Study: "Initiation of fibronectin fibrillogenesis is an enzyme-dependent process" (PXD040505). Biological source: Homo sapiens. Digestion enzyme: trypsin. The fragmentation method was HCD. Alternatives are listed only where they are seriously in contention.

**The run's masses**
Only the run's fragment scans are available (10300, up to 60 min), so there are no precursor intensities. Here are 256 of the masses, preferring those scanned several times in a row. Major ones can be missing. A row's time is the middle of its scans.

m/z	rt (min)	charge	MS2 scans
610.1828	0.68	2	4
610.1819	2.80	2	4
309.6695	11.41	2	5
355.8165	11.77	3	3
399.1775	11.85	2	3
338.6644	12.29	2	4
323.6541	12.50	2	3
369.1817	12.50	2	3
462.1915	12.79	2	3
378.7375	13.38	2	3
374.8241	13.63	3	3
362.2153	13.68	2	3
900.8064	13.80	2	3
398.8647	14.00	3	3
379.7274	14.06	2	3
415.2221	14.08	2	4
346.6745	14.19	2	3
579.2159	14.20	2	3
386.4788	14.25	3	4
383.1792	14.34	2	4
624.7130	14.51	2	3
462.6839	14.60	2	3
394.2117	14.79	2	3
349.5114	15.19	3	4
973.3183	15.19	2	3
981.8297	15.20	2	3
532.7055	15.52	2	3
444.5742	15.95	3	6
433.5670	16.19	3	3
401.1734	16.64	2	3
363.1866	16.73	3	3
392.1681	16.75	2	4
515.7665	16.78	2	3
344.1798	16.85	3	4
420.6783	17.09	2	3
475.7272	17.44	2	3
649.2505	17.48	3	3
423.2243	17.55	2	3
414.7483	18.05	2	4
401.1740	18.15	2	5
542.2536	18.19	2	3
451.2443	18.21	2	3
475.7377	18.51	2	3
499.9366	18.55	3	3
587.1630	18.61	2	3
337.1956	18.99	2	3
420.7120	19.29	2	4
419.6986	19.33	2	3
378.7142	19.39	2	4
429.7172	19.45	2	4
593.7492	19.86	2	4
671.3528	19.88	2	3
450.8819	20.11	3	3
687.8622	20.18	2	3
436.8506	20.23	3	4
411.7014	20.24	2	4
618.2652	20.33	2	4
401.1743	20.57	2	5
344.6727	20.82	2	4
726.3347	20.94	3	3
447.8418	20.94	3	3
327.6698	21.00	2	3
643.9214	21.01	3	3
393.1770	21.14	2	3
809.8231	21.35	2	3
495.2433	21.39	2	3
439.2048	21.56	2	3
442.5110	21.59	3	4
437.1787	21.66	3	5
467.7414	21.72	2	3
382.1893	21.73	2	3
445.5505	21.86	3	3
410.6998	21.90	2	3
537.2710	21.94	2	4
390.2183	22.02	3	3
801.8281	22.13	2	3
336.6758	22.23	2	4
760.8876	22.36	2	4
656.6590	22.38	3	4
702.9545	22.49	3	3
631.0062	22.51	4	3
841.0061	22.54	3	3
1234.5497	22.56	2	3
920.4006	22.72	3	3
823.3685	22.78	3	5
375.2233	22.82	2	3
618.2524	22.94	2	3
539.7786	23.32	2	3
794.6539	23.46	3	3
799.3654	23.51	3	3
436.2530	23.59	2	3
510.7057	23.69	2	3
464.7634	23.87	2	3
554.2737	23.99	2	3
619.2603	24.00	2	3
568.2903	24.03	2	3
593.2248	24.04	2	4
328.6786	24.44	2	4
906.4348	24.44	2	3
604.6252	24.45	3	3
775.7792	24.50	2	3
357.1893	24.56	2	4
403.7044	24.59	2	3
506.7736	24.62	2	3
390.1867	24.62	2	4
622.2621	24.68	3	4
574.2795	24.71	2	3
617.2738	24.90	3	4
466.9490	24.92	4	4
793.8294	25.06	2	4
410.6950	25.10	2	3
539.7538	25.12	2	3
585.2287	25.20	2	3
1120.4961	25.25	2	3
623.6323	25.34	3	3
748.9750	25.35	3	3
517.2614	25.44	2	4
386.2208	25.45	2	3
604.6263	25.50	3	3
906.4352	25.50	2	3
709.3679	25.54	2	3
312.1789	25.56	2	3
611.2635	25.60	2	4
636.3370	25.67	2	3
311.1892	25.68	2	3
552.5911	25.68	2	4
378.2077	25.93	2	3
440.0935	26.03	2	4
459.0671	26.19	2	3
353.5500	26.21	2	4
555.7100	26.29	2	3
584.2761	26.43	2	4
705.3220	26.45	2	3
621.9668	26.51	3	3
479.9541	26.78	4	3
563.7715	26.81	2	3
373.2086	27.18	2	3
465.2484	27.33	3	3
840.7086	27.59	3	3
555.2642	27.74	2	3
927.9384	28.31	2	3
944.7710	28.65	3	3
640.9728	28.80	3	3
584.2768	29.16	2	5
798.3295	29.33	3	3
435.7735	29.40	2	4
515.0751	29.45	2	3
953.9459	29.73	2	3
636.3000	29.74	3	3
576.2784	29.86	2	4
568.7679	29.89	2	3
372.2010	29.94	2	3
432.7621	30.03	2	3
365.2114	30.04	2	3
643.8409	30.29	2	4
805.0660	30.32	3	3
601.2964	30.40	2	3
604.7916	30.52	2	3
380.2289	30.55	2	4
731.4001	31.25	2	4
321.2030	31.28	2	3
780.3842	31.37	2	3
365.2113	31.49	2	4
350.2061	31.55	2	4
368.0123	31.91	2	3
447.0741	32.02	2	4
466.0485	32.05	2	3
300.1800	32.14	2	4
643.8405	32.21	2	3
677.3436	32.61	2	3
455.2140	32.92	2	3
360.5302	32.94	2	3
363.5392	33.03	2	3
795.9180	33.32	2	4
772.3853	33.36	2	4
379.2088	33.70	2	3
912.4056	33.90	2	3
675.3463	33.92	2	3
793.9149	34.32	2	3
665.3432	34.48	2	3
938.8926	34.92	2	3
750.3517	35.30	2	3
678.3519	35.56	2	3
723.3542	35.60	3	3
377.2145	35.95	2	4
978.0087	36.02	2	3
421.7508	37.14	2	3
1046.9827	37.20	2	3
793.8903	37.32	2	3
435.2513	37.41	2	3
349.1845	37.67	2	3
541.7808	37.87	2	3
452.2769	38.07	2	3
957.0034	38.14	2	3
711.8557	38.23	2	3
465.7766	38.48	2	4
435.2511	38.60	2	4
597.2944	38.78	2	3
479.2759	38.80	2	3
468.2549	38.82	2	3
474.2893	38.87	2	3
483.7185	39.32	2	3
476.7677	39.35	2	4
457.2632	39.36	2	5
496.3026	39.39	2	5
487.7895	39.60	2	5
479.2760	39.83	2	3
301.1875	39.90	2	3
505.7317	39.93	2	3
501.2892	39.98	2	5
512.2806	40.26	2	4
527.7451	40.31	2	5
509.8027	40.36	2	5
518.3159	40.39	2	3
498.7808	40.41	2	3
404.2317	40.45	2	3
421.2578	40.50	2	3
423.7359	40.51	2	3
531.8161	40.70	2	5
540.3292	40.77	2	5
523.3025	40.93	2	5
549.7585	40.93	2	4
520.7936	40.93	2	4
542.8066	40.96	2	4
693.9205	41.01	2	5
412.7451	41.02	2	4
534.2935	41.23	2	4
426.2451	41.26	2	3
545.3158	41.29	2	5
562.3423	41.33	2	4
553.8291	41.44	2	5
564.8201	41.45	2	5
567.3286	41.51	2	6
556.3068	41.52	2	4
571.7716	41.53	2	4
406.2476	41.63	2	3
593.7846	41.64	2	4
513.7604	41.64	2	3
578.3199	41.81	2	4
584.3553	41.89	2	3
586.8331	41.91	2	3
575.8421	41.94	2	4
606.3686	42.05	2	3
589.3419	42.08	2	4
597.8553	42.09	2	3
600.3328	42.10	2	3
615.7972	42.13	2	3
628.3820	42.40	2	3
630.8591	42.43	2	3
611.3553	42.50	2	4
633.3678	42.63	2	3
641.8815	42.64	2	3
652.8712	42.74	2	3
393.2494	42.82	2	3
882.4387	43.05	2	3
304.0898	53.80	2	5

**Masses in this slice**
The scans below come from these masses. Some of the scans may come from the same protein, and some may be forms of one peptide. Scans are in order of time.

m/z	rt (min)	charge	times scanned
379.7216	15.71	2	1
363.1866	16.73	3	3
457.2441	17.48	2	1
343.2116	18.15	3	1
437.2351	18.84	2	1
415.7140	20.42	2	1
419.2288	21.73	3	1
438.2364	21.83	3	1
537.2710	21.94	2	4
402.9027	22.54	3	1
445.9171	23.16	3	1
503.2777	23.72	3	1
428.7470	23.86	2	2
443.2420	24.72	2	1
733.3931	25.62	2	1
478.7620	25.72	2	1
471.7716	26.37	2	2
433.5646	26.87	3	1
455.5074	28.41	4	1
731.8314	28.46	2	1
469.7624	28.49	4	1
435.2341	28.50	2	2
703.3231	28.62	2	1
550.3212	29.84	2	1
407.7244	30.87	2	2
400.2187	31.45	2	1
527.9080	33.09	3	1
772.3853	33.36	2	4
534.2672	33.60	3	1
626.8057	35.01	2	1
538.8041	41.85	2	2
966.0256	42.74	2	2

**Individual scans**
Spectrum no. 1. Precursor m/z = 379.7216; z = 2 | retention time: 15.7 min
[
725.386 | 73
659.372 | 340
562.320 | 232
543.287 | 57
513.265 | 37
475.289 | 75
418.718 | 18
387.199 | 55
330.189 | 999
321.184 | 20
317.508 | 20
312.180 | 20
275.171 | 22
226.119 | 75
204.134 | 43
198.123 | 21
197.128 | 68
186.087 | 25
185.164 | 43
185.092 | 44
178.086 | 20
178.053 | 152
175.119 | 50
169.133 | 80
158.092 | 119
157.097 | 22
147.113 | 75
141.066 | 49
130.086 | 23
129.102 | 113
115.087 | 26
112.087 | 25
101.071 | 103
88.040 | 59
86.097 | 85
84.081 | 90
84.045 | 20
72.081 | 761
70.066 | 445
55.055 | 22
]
Proposed peptide: VPSTVQK
Conf.: near certain
What each peak is: y1 = 147.113 | y2 = 275.171 | y4 = 475.289 | y5 = 562.320 | y6 = 659.372 | y6²⁺ = 330.189 | b2 = 197.128 | y1-H2O = 129.102 | y1-NH3 = 130.086 | y6-H2O²⁺ = 321.184 | a2 = 169.133 | internal PS-CO = 157.097 | internal PS = 185.092 | internal PSTVQ = 513.265 | imm(P) = 70.066 | imm(V) = 72.081 | imm(Q-NH3) = 84.045 | imm(K-NH3) = 84.081 | imm(Q) = 101.071

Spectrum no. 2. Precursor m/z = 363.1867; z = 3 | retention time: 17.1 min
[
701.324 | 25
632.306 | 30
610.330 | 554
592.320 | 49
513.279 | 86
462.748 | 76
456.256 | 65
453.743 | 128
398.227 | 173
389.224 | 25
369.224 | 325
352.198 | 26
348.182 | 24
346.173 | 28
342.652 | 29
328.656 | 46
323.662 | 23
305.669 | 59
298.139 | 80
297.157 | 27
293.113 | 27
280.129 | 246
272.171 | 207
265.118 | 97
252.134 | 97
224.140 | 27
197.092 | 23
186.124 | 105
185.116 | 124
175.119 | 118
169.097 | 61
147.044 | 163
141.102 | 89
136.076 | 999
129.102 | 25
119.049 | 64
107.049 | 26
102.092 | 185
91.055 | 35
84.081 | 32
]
Proposed peptide: YEK[+57.0215]PGSPPR
Conf.: likely
What each peak is: y1 = 175.119 | y2 = 272.171 | y3 = 369.224 | y3²⁺ = 185.116 | y4 = 456.256 | y5 = 513.279 | y6 = 610.330 | y6²⁺ = 305.669 | y7²⁺ = 398.227 | y8²⁺ = 462.748 | b2 = 293.113 | b5 = 632.306 | y3-NH3 = 352.198 | y6-H2O = 592.320 | y6-NH3²⁺ = 297.157 | y7-H2O²⁺ = 389.224 | y8-H2O²⁺ = 453.743 | b6-H2O = 701.324 | a2 = 265.118 | imm(Y) = 136.076

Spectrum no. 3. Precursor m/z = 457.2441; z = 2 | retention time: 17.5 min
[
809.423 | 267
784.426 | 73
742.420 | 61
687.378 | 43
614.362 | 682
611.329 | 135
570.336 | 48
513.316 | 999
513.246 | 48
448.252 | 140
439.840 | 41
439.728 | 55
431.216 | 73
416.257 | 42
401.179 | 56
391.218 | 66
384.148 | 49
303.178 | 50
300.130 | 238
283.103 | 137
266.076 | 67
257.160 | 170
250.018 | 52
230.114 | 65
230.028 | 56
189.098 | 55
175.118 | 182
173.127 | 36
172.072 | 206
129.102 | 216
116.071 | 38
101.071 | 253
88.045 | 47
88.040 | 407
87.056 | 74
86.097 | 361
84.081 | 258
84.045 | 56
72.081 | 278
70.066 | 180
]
Proposed peptide: NGQTPIQR
Conf.: near certain
What each peak is: y1 = 175.118 | y2 = 303.178 | y3 = 416.257 | y4 = 513.316 | y4²⁺ = 257.160 | y5 = 614.362 | y6 = 742.420 | b2 = 172.072 | b3 = 300.130 | b4 = 401.179 | y7-H2O²⁺ = 391.218 | b3-NH3 = 283.103 | b4-NH3 = 384.148 | a1 = 87.056 | internal QT = 230.114 | imm(P) = 70.066 | imm(Q-NH3) = 84.045 | imm(L/I) = 86.097 | imm(Q) = 101.071

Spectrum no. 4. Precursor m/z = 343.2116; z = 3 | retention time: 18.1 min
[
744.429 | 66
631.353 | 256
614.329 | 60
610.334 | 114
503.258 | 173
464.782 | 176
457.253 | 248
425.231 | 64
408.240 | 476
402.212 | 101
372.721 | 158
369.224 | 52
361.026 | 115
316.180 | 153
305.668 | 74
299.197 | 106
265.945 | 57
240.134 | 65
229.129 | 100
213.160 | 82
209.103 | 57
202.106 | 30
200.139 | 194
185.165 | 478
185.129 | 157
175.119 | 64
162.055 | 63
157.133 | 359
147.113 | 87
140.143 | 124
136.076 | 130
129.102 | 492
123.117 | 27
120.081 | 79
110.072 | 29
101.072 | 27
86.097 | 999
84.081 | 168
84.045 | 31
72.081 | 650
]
Proposed peptide: VIALKNNQK
Conf.: near certain
What each peak is: y1 = 147.113 | y4 = 503.258 | y5 = 631.353 | y5²⁺ = 316.180 | y6 = 744.429 | y6²⁺ = 372.721 | y7²⁺ = 408.240 | y8²⁺ = 464.782 | b2 = 213.160 | y1-H2O = 129.102 | y5-NH3 = 614.329 | a2 = 185.165 | internal IA-CO = 157.133 | internal IA = 185.129 | imm(V) = 72.081 | imm(Q-NH3) = 84.045 | imm(K-NH3) = 84.081 | imm(L/I) = 86.097 | imm(Q) = 101.072

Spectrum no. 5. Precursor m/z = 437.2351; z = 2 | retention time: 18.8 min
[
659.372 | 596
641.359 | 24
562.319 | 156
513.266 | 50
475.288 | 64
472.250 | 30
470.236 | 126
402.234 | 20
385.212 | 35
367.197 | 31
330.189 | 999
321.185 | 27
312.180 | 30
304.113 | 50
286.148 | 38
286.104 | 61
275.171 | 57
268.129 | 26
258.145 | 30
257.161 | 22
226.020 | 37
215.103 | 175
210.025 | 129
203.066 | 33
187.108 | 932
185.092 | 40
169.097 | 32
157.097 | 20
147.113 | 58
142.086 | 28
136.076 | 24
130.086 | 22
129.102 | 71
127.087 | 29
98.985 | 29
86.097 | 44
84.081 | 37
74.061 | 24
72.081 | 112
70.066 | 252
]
Against scan 1, this peptide measures about 115.03 Da heavier. Shared peaks include that scan's y1, y2, y4, y5, y6 and y6²⁺.
Proposed peptide: DVPSTVQK
Conf.: near certain
What each peak is: y1 = 147.113 | y2 = 275.171 | y4 = 475.288 | y5 = 562.319 | y6 = 659.372 | y6²⁺ = 330.189 | b2 = 215.103 | y1-H2O = 129.102 | y1-NH3 = 130.086 | y2-H2O = 257.161 | y2-NH3 = 258.145 | y6-H2O = 641.359 | y6-H2O²⁺ = 321.185 | a2 = 187.108 | internal PS-CO = 157.097 | internal PS = 185.092 | internal PSTVQ = 513.266 | imm(P) = 70.066 | imm(V) = 72.081 | imm(T) = 74.061 | imm(K-NH3) = 84.081

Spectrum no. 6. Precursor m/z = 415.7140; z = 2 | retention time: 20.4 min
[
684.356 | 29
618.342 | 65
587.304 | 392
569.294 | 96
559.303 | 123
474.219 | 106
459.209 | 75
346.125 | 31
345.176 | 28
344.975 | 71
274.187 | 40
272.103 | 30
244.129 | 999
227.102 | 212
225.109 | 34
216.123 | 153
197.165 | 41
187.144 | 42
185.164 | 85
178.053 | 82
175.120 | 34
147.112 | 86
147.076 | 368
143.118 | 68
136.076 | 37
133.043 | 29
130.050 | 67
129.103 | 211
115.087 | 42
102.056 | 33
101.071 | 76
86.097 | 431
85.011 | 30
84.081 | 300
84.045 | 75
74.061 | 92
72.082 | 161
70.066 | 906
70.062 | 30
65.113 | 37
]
Proposed peptide: KTDELPQ
Conf.: very likely
What each peak is: y1 = 147.076 | y2 = 244.129 | b3 = 345.176 | b4 = 474.219 | b5 = 587.304 | b6 = 684.356 | y1-NH3 = 130.050 | y2-NH3 = 227.102 | b5-H2O = 569.294 | internal TDE = 346.125 | internal TDEL = 459.209 | imm(P) = 70.066 | imm(T) = 74.061 | imm(E-H2O) = 84.045 | imm(K-NH3) = 84.081 | imm(L/I) = 86.097 | imm(Q) = 101.071 | imm(E) = 102.056

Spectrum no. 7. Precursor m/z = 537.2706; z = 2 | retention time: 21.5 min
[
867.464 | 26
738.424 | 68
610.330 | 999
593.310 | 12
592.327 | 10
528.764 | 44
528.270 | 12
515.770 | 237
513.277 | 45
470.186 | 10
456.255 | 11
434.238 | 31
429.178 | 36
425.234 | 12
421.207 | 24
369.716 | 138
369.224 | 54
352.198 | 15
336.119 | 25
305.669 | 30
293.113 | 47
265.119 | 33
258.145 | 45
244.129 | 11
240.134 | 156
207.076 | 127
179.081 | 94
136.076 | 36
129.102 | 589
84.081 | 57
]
Proposed peptide: [+43.0058]-YEKPGSPPR
Conf.: very likely
What each peak is: y3 = 369.224 | y4 = 456.255 | y5 = 513.277 | y6 = 610.330 | y6²⁺ = 305.669 | y7 = 738.424 | y7²⁺ = 369.716 | y8 = 867.464 | y8²⁺ = 434.238 | b1 = 207.076 | b2 = 336.119 | y3-NH3 = 352.198 | y6-NH3 = 593.310 | y8-H2O²⁺ = 425.234 | a1 = 179.081 | precursor-H2O²⁺ = 528.270 | precursor-NH3²⁺ = 528.764 | internal EK-H2O = 240.134 | internal EK = 258.145 | imm(K-NH3) = 84.081 | imm(Y) = 136.076

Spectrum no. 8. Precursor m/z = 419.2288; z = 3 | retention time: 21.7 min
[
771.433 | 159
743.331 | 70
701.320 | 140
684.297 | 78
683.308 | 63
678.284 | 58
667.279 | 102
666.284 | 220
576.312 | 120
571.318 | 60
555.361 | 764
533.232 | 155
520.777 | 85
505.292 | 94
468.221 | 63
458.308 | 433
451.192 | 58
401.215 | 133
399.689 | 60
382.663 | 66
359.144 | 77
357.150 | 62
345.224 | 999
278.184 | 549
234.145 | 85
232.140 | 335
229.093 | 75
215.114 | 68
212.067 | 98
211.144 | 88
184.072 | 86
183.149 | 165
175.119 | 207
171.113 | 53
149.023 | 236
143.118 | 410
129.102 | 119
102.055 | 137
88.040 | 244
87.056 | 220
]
Proposed peptide: NNQKSEPLIGR
Conf.: near certain
What each peak is: y1 = 175.119 | y2 = 232.140 | y3 = 345.224 | y4 = 458.308 | y5 = 555.361 | y5²⁺ = 278.184 | y7 = 771.433 | y10²⁺ = 571.318 | b2 = 229.093 | b3 = 357.150 | b6 = 701.320 | b7²⁺ = 399.689 | y2-NH3 = 215.114 | y9-H2O²⁺ = 505.292 | b2-NH3 = 212.067 | b4-NH3 = 468.221 | b6-H2O = 683.308 | b6-NH3 = 684.297 | a1 = 87.056 | internal IG-CO = 143.118 | internal IG = 171.113 | internal PL-CO = 183.149 | internal PL = 211.144 | imm(E) = 102.055

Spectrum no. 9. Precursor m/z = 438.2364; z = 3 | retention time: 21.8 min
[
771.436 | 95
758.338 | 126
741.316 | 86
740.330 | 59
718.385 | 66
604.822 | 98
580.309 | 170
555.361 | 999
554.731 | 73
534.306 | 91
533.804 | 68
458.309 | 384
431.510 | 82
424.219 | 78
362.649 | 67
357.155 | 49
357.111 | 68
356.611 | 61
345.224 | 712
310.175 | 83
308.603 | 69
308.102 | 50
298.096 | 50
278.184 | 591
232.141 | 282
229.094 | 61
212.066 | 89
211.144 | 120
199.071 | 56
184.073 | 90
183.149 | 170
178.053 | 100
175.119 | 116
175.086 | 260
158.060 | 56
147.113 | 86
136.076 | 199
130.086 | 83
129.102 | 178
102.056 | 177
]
Against scan 8, the neutral mass is about 57.02 Da heavier. Shared peaks include scan 8's b3, y1, y2, y3, y4, y5, y5²⁺ and y7. Shifted by that mass: scan 8's b6 to 758.338.
Proposed peptide: NNQK[+57.0215]SEPLIGR
Conf.: very likely
What each peak is: y1 = 175.119 | y2 = 232.141 | y3 = 345.224 | y4 = 458.309 | y5 = 555.361 | y5²⁺ = 278.184 | y7 = 771.436 | b2 = 229.094 | b3 = 357.155 | b6 = 758.338 | y9-H2O²⁺ = 533.804 | b2-NH3 = 212.066 | b6-H2O = 740.330 | b6-NH3 = 741.316 | internal PL-CO = 183.149 | internal PL = 211.144 | imm(E) = 102.056 | y9-H2O²⁺ isotope = 534.306

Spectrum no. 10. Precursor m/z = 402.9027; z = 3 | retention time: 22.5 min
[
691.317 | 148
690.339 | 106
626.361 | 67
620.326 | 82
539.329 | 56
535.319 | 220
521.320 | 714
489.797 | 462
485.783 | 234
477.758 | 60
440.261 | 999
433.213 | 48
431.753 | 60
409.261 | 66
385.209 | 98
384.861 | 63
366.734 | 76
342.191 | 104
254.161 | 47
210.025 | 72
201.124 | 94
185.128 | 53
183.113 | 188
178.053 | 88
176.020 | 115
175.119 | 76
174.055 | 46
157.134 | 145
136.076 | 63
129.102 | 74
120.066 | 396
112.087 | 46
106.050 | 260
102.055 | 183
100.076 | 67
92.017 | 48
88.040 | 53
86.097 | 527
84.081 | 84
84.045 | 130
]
Proposed peptide: EVVPRPRPGVT
Conf.: near certain
What each peak is: y1 = 120.066 | y6 = 626.361 | y8²⁺ = 440.261 | y9²⁺ = 489.797 | y10²⁺ = 539.329 | y8-NH3²⁺ = 431.753 | b9-H2O²⁺ = 485.783 | b10-H2O²⁺ = 535.319 | a1 = 102.055 | a2 = 201.124 | internal PR = 254.161 | imm(E-H2O) = 84.045 | imm(R-NH3) = 112.087

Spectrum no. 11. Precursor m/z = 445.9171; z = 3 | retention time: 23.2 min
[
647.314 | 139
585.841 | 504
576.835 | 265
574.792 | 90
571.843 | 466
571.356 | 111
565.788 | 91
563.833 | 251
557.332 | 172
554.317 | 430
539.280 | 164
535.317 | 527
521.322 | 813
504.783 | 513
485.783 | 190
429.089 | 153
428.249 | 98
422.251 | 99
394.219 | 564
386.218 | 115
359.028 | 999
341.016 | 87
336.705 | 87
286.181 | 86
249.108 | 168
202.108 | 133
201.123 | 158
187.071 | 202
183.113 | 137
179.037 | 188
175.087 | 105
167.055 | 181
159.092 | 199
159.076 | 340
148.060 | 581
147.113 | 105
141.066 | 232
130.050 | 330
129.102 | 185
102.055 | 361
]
Against scan 10, the neutral mass is about 129.04 Da heavier. Shifted by that mass, divided by the ion's charge: scan 10's y1 to 249.108 (y2 here), y8²⁺ to 504.783 (y9²⁺ here), y9²⁺ to 554.317 (y10²⁺ here).
Proposed peptide: EVVPRPRPGVTE
Conf.: likely
What each peak is: y1 = 148.060 | y2 = 249.108 | y9²⁺ = 504.783 | y10²⁺ = 554.317 | y1-H2O = 130.050 | b9-H2O²⁺ = 485.783 | b10-H2O²⁺ = 535.317 | b11-H2O²⁺ = 585.841 | a1 = 102.055 | a2 = 201.123

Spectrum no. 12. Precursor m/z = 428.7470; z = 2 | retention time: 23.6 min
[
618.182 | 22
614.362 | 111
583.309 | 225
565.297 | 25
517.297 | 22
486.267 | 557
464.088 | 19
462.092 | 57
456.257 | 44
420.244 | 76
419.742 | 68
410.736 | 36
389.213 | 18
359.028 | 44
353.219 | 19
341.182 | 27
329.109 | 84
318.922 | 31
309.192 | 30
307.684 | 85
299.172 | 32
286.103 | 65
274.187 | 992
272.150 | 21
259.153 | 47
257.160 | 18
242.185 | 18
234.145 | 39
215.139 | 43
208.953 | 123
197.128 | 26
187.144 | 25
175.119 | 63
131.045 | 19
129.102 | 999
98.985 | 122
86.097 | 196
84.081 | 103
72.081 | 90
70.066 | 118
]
Proposed peptide: [+27.9949]-TIKPDVR
Conf.: very likely
What each peak is: y1 = 175.119 | y2 = 274.187 | y3 = 389.213 | y4 = 486.267 | y5 = 614.362 | y5²⁺ = 307.684 | b5 = 583.309 | y2-NH3 = 257.160 | y5-NH3²⁺ = 299.172 | b3-H2O = 353.219 | b5-H2O = 565.297 | a2 = 215.139 | precursor-H2O²⁺ = 419.742 | internal IK = 242.185 | internal KPD = 341.182 | imm(P) = 70.066 | imm(V) = 72.081 | imm(K-NH3) = 84.081 | imm(L/I) = 86.097

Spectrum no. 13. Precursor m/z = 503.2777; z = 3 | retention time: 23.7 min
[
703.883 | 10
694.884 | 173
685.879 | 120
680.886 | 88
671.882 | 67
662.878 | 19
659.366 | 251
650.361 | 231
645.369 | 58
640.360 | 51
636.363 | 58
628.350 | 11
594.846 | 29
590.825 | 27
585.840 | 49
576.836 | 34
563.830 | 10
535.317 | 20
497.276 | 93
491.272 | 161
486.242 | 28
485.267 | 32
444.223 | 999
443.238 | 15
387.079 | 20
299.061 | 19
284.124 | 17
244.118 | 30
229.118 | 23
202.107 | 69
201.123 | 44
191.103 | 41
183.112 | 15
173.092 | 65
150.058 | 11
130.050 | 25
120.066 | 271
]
Compared with scan 10, this peptide measures about 301.12 Da heavier. The peaks in common include scan 10's y1. Moved by the same mass, divided by the ion's charge: that scan's y8²⁺ to 590.825 (y11²⁺ here), y9²⁺ to 640.360 (y12²⁺ here).
Proposed peptide: EVVPRPRPGVTEAT
Conf.: very likely
What each peak is: y1 = 120.066 | y2 = 191.103 | y11²⁺ = 590.825 | y12²⁺ = 640.360 | b2 = 229.118 | b11²⁺ = 594.846 | b12²⁺ = 659.366 | b13²⁺ = 694.884 | y2-H2O = 173.092 | y13-H2O²⁺ = 680.886 | b10-H2O²⁺ = 535.317 | b11-H2O²⁺ = 585.840 | b12-H2O²⁺ = 650.361 | b13-H2O²⁺ = 685.879 | a2 = 201.123 | precursor-H2O³⁺ = 497.276

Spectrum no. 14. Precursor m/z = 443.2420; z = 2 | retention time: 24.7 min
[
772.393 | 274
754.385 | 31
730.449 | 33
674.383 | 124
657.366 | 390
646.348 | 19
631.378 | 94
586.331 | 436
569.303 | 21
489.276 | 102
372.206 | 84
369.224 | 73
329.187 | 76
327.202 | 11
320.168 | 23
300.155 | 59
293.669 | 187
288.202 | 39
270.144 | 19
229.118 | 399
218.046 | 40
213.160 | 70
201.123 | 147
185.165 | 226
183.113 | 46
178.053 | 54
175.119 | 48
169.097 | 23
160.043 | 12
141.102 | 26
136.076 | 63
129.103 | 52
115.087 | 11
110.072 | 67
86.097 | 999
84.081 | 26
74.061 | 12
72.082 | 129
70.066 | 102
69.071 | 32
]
Proposed peptide: IDAPSNLR
Conf.: near certain
What each peak is: y1 = 175.119 | y2 = 288.202 | y4 = 489.276 | y5 = 586.331 | y5²⁺ = 293.669 | y6 = 657.366 | y6²⁺ = 329.187 | y7 = 772.393 | b2 = 229.118 | b3 = 300.155 | y5-NH3 = 569.303 | y7-H2O = 754.385 | a2 = 201.123 | internal AP-CO = 141.102 | internal AP = 169.097 | imm(P) = 70.066 | imm(L/I) = 86.097

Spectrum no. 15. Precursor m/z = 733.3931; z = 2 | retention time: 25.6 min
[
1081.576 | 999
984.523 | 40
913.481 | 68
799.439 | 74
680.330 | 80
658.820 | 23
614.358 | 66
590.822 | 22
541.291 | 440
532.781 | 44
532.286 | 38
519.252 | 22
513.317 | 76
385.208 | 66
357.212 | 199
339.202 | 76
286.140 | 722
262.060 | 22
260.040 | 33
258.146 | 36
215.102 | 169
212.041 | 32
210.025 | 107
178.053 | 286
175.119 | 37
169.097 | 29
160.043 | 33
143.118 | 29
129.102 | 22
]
Against scan 3, this peptide measures about 552.30 Da heavier. Shared peaks include scan 3's y1, y4 and y5.
Proposed peptide: VDAVPANGQTPIQR
Conf.: near certain
What each peak is: y1 = 175.119 | y4 = 513.317 | y5 = 614.358 | y7 = 799.439 | y8 = 913.481 | y9 = 984.523 | y10 = 1081.576 | y10²⁺ = 541.291 | y11²⁺ = 590.822 | b2 = 215.102 | b3 = 286.140 | b4 = 385.208 | y10-H2O²⁺ = 532.286 | y10-NH3²⁺ = 532.781 | a3 = 258.146 | a4 = 357.212 | internal PA = 169.097 | internal PIQ = 339.202

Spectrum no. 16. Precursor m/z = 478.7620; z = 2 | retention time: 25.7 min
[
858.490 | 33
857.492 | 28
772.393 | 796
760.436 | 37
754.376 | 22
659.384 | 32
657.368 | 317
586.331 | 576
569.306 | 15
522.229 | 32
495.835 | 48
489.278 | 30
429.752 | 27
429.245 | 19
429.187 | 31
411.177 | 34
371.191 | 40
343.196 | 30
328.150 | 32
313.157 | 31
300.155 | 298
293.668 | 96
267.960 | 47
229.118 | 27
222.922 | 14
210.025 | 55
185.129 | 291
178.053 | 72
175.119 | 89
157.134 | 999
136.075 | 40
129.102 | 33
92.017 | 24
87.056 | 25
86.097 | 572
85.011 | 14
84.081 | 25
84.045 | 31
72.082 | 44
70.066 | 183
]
Compared with scan 14, the neutral mass is about 71.04 Da heavier. Shared peaks include scan 14's y1, y4, y5, y5²⁺, y6 and y7. Shifted by that mass: scan 14's b2 to 300.155 (b3 here), b3 to 371.191 (b4 here).
Proposed peptide: AIDAPSNLR
Conf.: near certain
What each peak is: y1 = 175.119 | y4 = 489.278 | y5 = 586.331 | y5²⁺ = 293.668 | y6 = 657.368 | y7 = 772.393 | b2 = 185.129 | b3 = 300.155 | b4 = 371.191 | y5-NH3 = 569.306 | a2 = 157.134 | a4 = 343.196 | internal ID = 229.118 | imm(P) = 70.066 | imm(L/I) = 86.097 | imm(N) = 87.056

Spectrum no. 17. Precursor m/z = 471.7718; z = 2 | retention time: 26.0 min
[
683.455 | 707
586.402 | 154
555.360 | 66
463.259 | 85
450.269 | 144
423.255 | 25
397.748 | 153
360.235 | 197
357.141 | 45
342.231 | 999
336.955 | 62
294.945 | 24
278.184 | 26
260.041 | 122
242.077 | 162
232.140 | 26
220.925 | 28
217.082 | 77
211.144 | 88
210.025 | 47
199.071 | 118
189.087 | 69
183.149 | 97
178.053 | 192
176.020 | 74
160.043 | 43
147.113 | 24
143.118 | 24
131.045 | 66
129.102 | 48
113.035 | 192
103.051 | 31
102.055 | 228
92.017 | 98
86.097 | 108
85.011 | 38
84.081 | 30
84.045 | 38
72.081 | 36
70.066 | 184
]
Proposed peptide: [+43.0058]-SEPLIGRK
Conf.: very likely
What each peak is: y1 = 147.113 | y3 = 360.235 | y5 = 586.402 | y6 = 683.455 | y6²⁺ = 342.231 | b1 = 131.045 | b3 = 357.141 | y1-H2O = 129.102 | y7-H2O²⁺ = 397.748 | b2-H2O = 242.077 | a1 = 103.051 | precursor-NH3²⁺ = 463.259 | internal PL-CO = 183.149 | internal PL = 211.144 | imm(P) = 70.066 | imm(E-H2O) = 84.045 | imm(K-NH3) = 84.081 | imm(L/I) = 86.097 | imm(E) = 102.055

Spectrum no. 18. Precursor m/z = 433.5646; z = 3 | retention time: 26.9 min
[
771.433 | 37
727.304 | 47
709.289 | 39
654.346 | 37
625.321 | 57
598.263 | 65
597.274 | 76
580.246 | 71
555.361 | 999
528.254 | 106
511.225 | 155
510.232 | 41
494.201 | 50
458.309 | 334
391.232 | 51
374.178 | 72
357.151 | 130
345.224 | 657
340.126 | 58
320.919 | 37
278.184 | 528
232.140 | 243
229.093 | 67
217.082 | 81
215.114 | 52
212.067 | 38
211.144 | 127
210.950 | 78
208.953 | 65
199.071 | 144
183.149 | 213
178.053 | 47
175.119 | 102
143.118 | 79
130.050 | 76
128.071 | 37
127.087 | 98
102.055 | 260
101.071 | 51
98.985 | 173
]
Relative to scan 9, the neutral mass is about 14.02 Da lighter. Shared peaks include scan 9's b3, y1, y2, y3, y4, y5, y5²⁺ and y7.
Proposed peptide: NNQK[+43.0058]SEPLIGR
Conf.: very likely
What each peak is: y1 = 175.119 | y2 = 232.140 | y3 = 345.224 | y4 = 458.309 | y5 = 555.361 | y5²⁺ = 278.184 | y7 = 771.433 | b2 = 229.093 | b3 = 357.151 | b4 = 528.254 | y2-NH3 = 215.114 | b2-NH3 = 212.067 | b3-NH3 = 340.126 | b4-NH3 = 511.225 | b5-H2O = 597.274 | b5-NH3 = 598.263 | b6-NH3 = 727.304 | internal PL-CO = 183.149 | internal SE-H2O = 199.071 | internal PL = 211.144 | internal SE = 217.082 | imm(Q) = 101.071 | imm(E) = 102.055

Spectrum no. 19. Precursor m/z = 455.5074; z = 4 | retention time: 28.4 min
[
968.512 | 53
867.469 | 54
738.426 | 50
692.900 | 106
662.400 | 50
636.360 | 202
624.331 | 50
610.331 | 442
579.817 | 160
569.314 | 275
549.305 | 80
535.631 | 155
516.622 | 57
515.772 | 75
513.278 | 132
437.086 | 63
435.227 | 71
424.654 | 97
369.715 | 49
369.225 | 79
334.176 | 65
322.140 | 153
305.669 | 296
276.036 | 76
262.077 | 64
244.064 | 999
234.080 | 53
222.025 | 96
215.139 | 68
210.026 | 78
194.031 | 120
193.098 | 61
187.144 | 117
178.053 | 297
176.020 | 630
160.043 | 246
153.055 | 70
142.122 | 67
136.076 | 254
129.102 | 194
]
Against scan 7, the neutral mass is about 745.47 Da heavier. Shared peaks include scan 7's y3, y5, y6, y6²⁺, y7, y7²⁺ and y8.
Proposed peptide: ITGYIIKYEKPGSPPR
Conf.: near certain
What each peak is: y3 = 369.225 | y5 = 513.278 | y6 = 610.331 | y6²⁺ = 305.669 | y7 = 738.426 | y7²⁺ = 369.715 | y8 = 867.469 | y9²⁺ = 515.772 | y10²⁺ = 579.817 | y11²⁺ = 636.360 | y12²⁺ = 692.900 | y14³⁺ = 535.631 | y15³⁺ = 569.314 | b2 = 215.139 | b4 = 435.227 | b14³⁺ = 516.622 | a2 = 187.144 | internal TGY = 322.140 | internal GYI = 334.176 | internal KYEK = 549.305 | imm(Y) = 136.076

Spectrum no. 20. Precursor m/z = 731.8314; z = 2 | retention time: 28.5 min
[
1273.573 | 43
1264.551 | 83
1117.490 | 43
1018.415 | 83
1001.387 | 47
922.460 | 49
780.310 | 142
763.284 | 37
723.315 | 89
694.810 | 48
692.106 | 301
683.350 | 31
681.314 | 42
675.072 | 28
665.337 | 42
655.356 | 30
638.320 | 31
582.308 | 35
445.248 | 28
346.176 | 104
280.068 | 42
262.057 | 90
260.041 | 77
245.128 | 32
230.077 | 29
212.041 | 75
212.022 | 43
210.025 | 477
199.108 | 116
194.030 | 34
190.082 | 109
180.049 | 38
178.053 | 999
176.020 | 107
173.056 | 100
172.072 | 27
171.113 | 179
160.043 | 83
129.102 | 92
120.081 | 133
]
Proposed peptide: TPFVTHPGYDTGNG
Conf.: very likely
What each peak is: y2 = 190.082 | y8 = 780.310 | y10 = 1018.415 | y11 = 1117.490 | y12 = 1264.551 | y13²⁺ = 681.314 | b2 = 199.108 | b3 = 346.176 | b4 = 445.248 | b6 = 683.350 | b12 = 1273.573 | y2-H2O = 172.072 | y2-NH3 = 173.056 | y3-NH3 = 230.077 | y8-NH3 = 763.284 | y10-NH3 = 1001.387 | b6-H2O = 665.337 | a2 = 171.113 | a6 = 655.356 | precursor-NH3²⁺ = 723.315 | imm(F) = 120.081

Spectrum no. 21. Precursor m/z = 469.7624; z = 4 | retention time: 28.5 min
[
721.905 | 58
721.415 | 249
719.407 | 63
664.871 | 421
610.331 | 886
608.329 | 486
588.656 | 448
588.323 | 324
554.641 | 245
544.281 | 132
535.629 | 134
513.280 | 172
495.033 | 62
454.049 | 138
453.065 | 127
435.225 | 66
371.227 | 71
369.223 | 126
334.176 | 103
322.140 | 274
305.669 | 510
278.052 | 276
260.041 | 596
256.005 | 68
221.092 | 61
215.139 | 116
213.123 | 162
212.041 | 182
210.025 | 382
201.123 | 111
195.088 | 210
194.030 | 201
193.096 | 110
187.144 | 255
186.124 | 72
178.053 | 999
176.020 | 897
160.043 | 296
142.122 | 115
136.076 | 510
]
Proposed peptide: ITGYIIKYEK[+57.0215]PGSPPR
Conf.: toss-up
Could also be: ITGYIIKYE[+57.0215]KPGSPPR, long shot
The doubt is over which residue is modified.
What each peak is (top candidate): y3 = 369.223 | y5 = 513.280 | y6 = 610.331 | y6²⁺ = 305.669 | y9²⁺ = 544.281 | y10²⁺ = 608.329 | y11²⁺ = 664.871 | y12²⁺ = 721.415 | y14³⁺ = 554.641 | y15³⁺ = 588.323 | b2 = 215.139 | b4 = 435.225 | b14³⁺ = 535.629 | a2 = 187.144 | internal GY-CO = 193.096 | internal GY = 221.092 | internal TGY = 322.140 | internal GYI = 334.176 | imm(Y) = 136.076 | y15³⁺ isotope = 588.656

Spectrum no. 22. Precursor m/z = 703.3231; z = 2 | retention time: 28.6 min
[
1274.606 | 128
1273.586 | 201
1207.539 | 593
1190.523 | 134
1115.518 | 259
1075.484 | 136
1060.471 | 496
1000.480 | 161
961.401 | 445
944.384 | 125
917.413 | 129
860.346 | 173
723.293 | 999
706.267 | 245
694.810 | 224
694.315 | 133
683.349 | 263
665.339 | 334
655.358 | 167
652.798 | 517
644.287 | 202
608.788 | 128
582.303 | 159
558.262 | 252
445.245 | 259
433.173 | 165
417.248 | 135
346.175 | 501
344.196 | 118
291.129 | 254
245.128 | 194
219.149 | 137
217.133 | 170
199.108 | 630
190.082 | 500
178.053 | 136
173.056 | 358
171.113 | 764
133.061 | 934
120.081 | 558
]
Relative to scan 20, the neutral mass is about 57.02 Da lighter. Shared peaks include that scan's b2, b3, b4, b6 and b12. Shifted by that mass: that scan's y2 to 133.061 (y1 here), y8 to 723.293 (y7 here), y10 to 961.401 (y9 here), y11 to 1060.471 (y10 here), y12 to 1207.539 (y11 here).
Proposed peptide: TPFVTHPGYDTGN
Conf.: near certain
What each peak is: y1 = 133.061 | y2 = 190.082 | y3 = 291.129 | y7 = 723.293 | y8 = 860.346 | y9 = 961.401 | y10 = 1060.471 | y11 = 1207.539 | y12²⁺ = 652.798 | b2 = 199.108 | b3 = 346.175 | b4 = 445.245 | b6 = 683.349 | b9 = 1000.480 | b10 = 1115.518 | b10²⁺ = 558.262 | b11²⁺ = 608.788 | b12 = 1273.586 | y2-NH3 = 173.056 | y7-NH3 = 706.267 | y9-NH3 = 944.384 | y11-NH3 = 1190.523 | y12-NH3²⁺ = 644.287 | b6-H2O = 665.339 | a2 = 171.113 | a4 = 417.248 | a6 = 655.358 | precursor-H2O²⁺ = 694.315 | precursor-NH3²⁺ = 694.810 | internal PF-CO = 217.133 | internal PF = 245.128 | internal PFV = 344.196 | internal PGYD = 433.173 | internal PFVTH = 582.303 | imm(F) = 120.081

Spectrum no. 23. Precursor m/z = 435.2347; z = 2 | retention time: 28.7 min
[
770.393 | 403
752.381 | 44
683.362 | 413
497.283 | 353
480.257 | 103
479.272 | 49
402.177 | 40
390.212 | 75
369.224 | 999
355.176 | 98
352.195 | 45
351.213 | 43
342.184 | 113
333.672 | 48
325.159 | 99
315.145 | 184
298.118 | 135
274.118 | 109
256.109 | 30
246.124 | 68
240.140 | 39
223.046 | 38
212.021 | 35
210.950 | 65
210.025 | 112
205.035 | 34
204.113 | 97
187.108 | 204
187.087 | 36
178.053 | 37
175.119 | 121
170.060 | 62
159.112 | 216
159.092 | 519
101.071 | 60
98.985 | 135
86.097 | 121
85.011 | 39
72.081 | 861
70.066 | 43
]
Proposed peptide: VSWQPPR
Conf.: near certain
What each peak is: y1 = 175.119 | y3 = 369.224 | y4 = 497.283 | y5 = 683.362 | y5²⁺ = 342.184 | y6 = 770.393 | b2 = 187.108 | y3-H2O = 351.213 | y3-NH3 = 352.195 | y4-H2O = 479.272 | y4-NH3 = 480.257 | y5-NH3²⁺ = 333.672 | y6-H2O = 752.381 | b3-H2O = 355.176 | a2 = 159.112 | internal SW-CO = 246.124 | internal SW-H2O = 256.109 | internal SW = 274.118 | internal WQ = 315.145 | internal SWQ = 402.177 | imm(P) = 70.066 | imm(V) = 72.081 | imm(Q) = 101.071 | imm(W) = 159.092

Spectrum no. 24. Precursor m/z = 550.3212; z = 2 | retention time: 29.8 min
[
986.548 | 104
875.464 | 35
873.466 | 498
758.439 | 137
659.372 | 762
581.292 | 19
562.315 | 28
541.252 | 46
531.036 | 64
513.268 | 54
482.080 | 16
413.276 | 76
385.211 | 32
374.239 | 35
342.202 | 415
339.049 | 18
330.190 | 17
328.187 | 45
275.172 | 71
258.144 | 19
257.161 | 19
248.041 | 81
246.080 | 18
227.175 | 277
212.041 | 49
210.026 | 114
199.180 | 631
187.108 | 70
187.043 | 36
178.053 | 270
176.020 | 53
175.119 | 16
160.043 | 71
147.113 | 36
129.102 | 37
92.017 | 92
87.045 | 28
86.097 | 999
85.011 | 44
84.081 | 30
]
Compared with scan 5, this peptide measures about 226.17 Da heavier. Recurring here: scan 5's y1, y2, y5, y6 and y6²⁺.
Proposed peptide: ILDVPSTVQK
Conf.: near certain
What each peak is: y1 = 147.113 | y2 = 275.172 | y3 = 374.239 | y5 = 562.315 | y6 = 659.372 | y6²⁺ = 330.190 | y7 = 758.439 | y8 = 873.466 | y9 = 986.548 | b2 = 227.175 | b3 = 342.202 | y1-H2O = 129.102 | y2-H2O = 257.161 | y2-NH3 = 258.144 | a2 = 199.180 | internal LDV = 328.187 | internal VPST = 385.211 | internal PSTVQ = 513.268 | imm(K-NH3) = 84.081 | imm(L/I) = 86.097

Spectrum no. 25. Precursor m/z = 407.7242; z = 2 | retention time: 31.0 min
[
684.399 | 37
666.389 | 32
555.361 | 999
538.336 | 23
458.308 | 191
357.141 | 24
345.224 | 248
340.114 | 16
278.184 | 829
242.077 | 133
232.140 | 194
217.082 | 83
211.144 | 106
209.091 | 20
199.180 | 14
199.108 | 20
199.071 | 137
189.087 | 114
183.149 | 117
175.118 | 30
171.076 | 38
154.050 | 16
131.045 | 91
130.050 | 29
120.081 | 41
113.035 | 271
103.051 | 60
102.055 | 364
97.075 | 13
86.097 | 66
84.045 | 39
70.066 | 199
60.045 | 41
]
Compared with scan 17, this peptide measures about 128.10 Da lighter. Shared peaks include scan 17's b1 and b3. Shifted by that mass, divided by the ion's charge: that scan's y3 to 232.140 (y2 here), y5 to 458.308 (y4 here), y6 to 555.361 (y5 here), y6²⁺ to 278.184 (y5²⁺ here).
Proposed peptide: [+43.0058]-SEPLIGR
Conf.: very likely
What each peak is: y1 = 175.118 | y2 = 232.140 | y3 = 345.224 | y4 = 458.308 | y5 = 555.361 | y5²⁺ = 278.184 | y6 = 684.399 | b1 = 131.045 | b3 = 357.141 | y5-NH3 = 538.336 | y6-H2O = 666.389 | b2-H2O = 242.077 | a1 = 103.051 | internal PL-CO = 183.149 | internal PL = 211.144 | imm(S) = 60.045 | imm(P) = 70.066 | imm(E-H2O) = 84.045 | imm(L/I) = 86.097 | imm(E) = 102.055

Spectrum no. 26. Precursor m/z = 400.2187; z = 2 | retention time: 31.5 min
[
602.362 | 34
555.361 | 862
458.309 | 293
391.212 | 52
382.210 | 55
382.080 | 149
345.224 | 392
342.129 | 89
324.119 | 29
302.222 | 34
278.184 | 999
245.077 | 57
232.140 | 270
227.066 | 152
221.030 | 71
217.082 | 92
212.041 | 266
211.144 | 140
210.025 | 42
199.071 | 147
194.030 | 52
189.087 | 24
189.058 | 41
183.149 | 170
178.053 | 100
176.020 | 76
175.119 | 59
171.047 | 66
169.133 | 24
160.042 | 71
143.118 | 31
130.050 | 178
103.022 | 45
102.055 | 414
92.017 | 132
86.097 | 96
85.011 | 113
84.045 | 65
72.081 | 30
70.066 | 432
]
Against scan 25, the neutral mass is about 15.01 Da lighter. The peaks in common include scan 25's y1, y2, y3, y4, y5 and y5²⁺. Shifted by that mass: that scan's b3 to 342.129.
Proposed peptide: [+27.9949]-SEPLIGR
Conf.: very likely
What each peak is: y1 = 175.119 | y2 = 232.140 | y3 = 345.224 | y4 = 458.309 | y5 = 555.361 | y5²⁺ = 278.184 | b2 = 245.077 | b3 = 342.129 | b2-H2O = 227.066 | b3-H2O = 324.119 | a2 = 217.082 | precursor-H2O²⁺ = 391.212 | internal PL-CO = 183.149 | internal PL = 211.144 | imm(P) = 70.066 | imm(E-H2O) = 84.045 | imm(L/I) = 86.097 | imm(E) = 102.055

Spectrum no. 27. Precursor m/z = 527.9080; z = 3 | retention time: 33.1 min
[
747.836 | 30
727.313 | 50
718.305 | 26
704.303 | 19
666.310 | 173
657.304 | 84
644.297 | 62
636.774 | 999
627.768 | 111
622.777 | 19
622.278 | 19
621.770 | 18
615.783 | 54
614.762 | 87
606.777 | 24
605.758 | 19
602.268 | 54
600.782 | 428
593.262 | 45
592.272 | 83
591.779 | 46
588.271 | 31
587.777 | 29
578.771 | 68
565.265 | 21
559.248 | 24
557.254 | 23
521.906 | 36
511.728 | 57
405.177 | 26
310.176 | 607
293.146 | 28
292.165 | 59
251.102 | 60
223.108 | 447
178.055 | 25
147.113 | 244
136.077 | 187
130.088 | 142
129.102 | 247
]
Proposed peptide: SYTITGLQPGTDYK and a calcium ion in place of two protons (+37.947 Da), position not fixed by the fragments
Conf.: toss-up
What each peak is: y1 = 147.113 | y2 = 310.176 | y10²⁺ = 559.248 | y11²⁺ = 615.783 | y12²⁺ = 666.310 | y13²⁺ = 747.836 | b2 = 251.102 | y1-H2O = 129.102 | y1-NH3 = 130.088 | y2-H2O = 292.165 | y2-NH3 = 293.146 | y11-H2O²⁺ = 606.777 | y12-H2O²⁺ = 657.304 | a2 = 223.108 | precursor-H2O³⁺ = 521.906 | imm(Y) = 136.077

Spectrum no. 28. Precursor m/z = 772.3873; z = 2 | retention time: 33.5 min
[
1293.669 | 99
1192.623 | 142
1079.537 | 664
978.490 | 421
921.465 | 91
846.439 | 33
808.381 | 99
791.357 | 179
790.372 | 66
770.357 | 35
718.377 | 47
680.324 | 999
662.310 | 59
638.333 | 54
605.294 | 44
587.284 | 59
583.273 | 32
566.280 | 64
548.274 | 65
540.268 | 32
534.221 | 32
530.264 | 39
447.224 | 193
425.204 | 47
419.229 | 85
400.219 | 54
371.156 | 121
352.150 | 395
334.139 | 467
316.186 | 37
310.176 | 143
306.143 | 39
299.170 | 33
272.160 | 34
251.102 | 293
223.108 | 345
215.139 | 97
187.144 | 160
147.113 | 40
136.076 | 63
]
Proposed peptide: SYTITGLQPGTDYK
Conf.: near certain
What each peak is: y1 = 147.113 | y2 = 310.176 | y3 = 425.204 | y5 = 583.273 | y6 = 680.324 | y7 = 808.381 | y8 = 921.465 | y9 = 978.490 | y10 = 1079.537 | y10²⁺ = 540.268 | y11 = 1192.623 | y12 = 1293.669 | b2 = 251.102 | b3 = 352.150 | b5 = 566.280 | y6-H2O = 662.310 | y7-H2O = 790.372 | y7-NH3 = 791.357 | y12-H2O²⁺ = 638.333 | b3-H2O = 334.139 | b4-H2O = 447.224 | b5-H2O = 548.274 | b6-H2O = 605.294 | b7-H2O = 718.377 | b8-H2O = 846.439 | a2 = 223.108 | internal TI-CO = 187.144 | internal TI = 215.139 | internal ITG = 272.160 | internal GLQ = 299.170 | internal TIT = 316.186 | internal PGTD = 371.156 | internal TGLQ = 400.219 | internal PGTDY = 534.221 | imm(Y) = 136.076

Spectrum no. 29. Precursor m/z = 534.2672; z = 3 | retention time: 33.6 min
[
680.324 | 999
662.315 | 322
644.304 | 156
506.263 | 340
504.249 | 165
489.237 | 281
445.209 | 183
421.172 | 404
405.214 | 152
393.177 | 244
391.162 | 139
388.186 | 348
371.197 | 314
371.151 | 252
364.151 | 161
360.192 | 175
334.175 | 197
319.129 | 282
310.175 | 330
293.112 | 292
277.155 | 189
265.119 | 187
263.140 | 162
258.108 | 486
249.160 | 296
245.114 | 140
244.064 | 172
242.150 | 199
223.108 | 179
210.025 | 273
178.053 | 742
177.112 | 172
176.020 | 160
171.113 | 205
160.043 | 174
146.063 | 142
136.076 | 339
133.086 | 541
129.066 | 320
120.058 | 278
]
Proposed peptide: [+57.0215]-SYTITGLQPGTDYK
Conf.: toss-up
What each peak is: y2 = 310.175 | b6 = 680.324 | b3-H2O = 391.162 | b4-H2O = 504.249 | b6-H2O = 662.315 | imm(Y) = 136.076

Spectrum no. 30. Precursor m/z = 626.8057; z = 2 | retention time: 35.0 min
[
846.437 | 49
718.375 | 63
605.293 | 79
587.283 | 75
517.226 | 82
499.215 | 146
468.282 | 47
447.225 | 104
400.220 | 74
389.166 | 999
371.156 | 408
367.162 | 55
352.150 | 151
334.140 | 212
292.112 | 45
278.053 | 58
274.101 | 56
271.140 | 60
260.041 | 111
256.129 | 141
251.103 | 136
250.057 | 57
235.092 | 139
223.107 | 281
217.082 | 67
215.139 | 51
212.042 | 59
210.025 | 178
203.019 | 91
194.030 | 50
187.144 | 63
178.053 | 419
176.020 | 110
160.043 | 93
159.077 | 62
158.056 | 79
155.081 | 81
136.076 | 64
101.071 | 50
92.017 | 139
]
Relative to scan 28, this peptide measures about 291.16 Da lighter. The peaks in common include that scan's b2 and b3. Shifted by that mass: that scan's y5 to 292.112 (y3 here), y6 to 389.166 (y4 here), y7 to 517.226 (y5 here).
Proposed peptide: SYTITGLQPGTD
Conf.: near certain
What each peak is: y2 = 235.092 | y3 = 292.112 | y4 = 389.166 | y5 = 517.226 | b2 = 251.103 | b3 = 352.150 | y2-H2O = 217.082 | y3-H2O = 274.101 | y4-H2O = 371.156 | y5-H2O = 499.215 | b3-H2O = 334.140 | b4-H2O = 447.225 | b6-H2O = 605.293 | b7-H2O = 718.375 | b8-H2O = 846.437 | a2 = 223.107 | internal PG = 155.081 | internal TG = 159.077 | internal TI-CO = 187.144 | internal TI = 215.139 | internal PGT = 256.129 | internal TGLQ = 400.220 | imm(Q) = 101.071 | imm(Y) = 136.076

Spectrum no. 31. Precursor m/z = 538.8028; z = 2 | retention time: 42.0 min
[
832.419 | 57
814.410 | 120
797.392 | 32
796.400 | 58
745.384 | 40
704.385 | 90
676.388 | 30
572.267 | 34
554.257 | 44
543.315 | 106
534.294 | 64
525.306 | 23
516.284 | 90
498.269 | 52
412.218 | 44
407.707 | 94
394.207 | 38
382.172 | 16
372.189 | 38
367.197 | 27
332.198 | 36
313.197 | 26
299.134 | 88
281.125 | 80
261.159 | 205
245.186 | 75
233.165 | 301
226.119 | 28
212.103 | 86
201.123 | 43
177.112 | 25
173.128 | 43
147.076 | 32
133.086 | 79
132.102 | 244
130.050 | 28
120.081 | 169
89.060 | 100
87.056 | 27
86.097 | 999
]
Proposed peptide: FLATTPNSLL
Conf.: near certain
What each peak is: y1 = 132.102 | y2 = 245.186 | y5 = 543.315 | b2 = 261.159 | b3 = 332.198 | b5 = 534.294 | b7 = 745.384 | b8 = 832.419 | y5-H2O = 525.306 | b5-H2O = 516.284 | b8-H2O = 814.410 | a2 = 233.165 | internal SL-CO = 173.128 | internal SL = 201.123 | internal PN = 212.103 | internal PNS-H2O = 281.125 | internal PNS = 299.134 | internal PNSL = 412.218 | imm(L/I) = 86.097 | imm(N) = 87.056 | imm(F) = 120.081

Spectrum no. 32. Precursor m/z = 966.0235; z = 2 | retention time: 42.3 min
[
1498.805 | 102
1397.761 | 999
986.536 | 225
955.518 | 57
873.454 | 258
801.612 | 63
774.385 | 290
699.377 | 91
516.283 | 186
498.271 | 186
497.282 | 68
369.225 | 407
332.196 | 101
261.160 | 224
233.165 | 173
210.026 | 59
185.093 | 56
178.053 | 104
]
Compared with scan 31, this peptide measures about 854.44 Da heavier. Recurring here: scan 31's b2 and b3. Moved by the same mass: that scan's y1 to 986.536 (y8 here), y5 to 1397.761 (y12 here).
Proposed peptide: FLATTPNSLLVSW[+3.9949]QPPR
Conf.: very likely
What each peak is: y3 = 369.225 | y4 = 497.282 | y6 = 774.385 | y7 = 873.454 | y8 = 986.536 | y12 = 1397.761 | y12²⁺ = 699.377 | y13 = 1498.805 | b2 = 261.160 | b3 = 332.196 | b5-H2O = 516.283 | a2 = 233.165

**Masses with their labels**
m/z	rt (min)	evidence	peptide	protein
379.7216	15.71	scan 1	VPSTVQK	FN1
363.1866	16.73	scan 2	YEK[+57.0215]PGSPPR (uncertain)	FN1, if the peptide is right
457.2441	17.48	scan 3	NGQTPIQR	FN1
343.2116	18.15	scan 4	VIALKNNQK	FN1
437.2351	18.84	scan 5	DVPSTVQK	FN1
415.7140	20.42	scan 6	KTDELPQ	FN1
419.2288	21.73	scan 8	NNQKSEPLIGR	FN1
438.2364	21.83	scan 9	NNQK[+57.0215]SEPLIGR	FN1
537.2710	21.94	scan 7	[+43.0058]-YEKPGSPPR	FN1
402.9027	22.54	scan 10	EVVPRPRPGVT	FN1
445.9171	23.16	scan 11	EVVPRPRPGVTE (uncertain)	FN1, if the peptide is right
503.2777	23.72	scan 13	EVVPRPRPGVTEAT	FN1
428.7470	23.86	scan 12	[+27.9949]-TIKPDVR	FN1
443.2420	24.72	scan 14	IDAPSNLR	FN1
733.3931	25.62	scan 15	VDAVPANGQTPIQR	FN1
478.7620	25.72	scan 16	AIDAPSNLR	FN1
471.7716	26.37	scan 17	[+43.0058]-SEPLIGRK	FN1
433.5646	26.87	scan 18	NNQK[+43.0058]SEPLIGR	FN1
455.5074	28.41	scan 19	ITGYIIKYEKPGSPPR	FN1
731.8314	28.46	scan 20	TPFVTHPGYDTGNG	FN1
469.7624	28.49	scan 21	ITGYIIKYEK[+57.0215]PGSPPR (only a guess)	FN1, if the peptide is right
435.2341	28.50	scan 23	VSWQPPR	FN1
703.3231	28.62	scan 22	TPFVTHPGYDTGN	FN1
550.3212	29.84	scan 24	ILDVPSTVQK	FN1
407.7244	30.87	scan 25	[+43.0058]-SEPLIGR	FN1
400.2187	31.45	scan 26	[+27.9949]-SEPLIGR	FN1
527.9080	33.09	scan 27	SYTITGLQPGTDYK with a calcium ion in place of two protons (+37.947 Da); the site is not settled (only a guess)	FN1, if the peptide is right
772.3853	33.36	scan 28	SYTITGLQPGTDYK	FN1
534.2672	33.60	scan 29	[+57.0215]-SYTITGLQPGTDYK (only a guess)	FN1, if the peptide is right
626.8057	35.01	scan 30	SYTITGLQPGTD	FN1
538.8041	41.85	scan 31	FLATTPNSLL	FN1
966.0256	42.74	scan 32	FLATTPNSLLVSW[+3.9949]QPPR	FN1

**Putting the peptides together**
- Scans 1, 3, 4, 5, 6, 7, 8, 9, 10, 12, 13, 14, 15, 16, 17, 18, 19, 20, 22, 23, 24, 25, 26, 28, 30, 31 and 32: 24 peptides of Fibronectin (FN1, P02751). These scans cover residues 1937-1971, 1993-2018, 2021-2050, 2064-2087 and 2101-2124 of its 2477 residues. Scans 2, 11, 21, 27 and 29 may belong here too.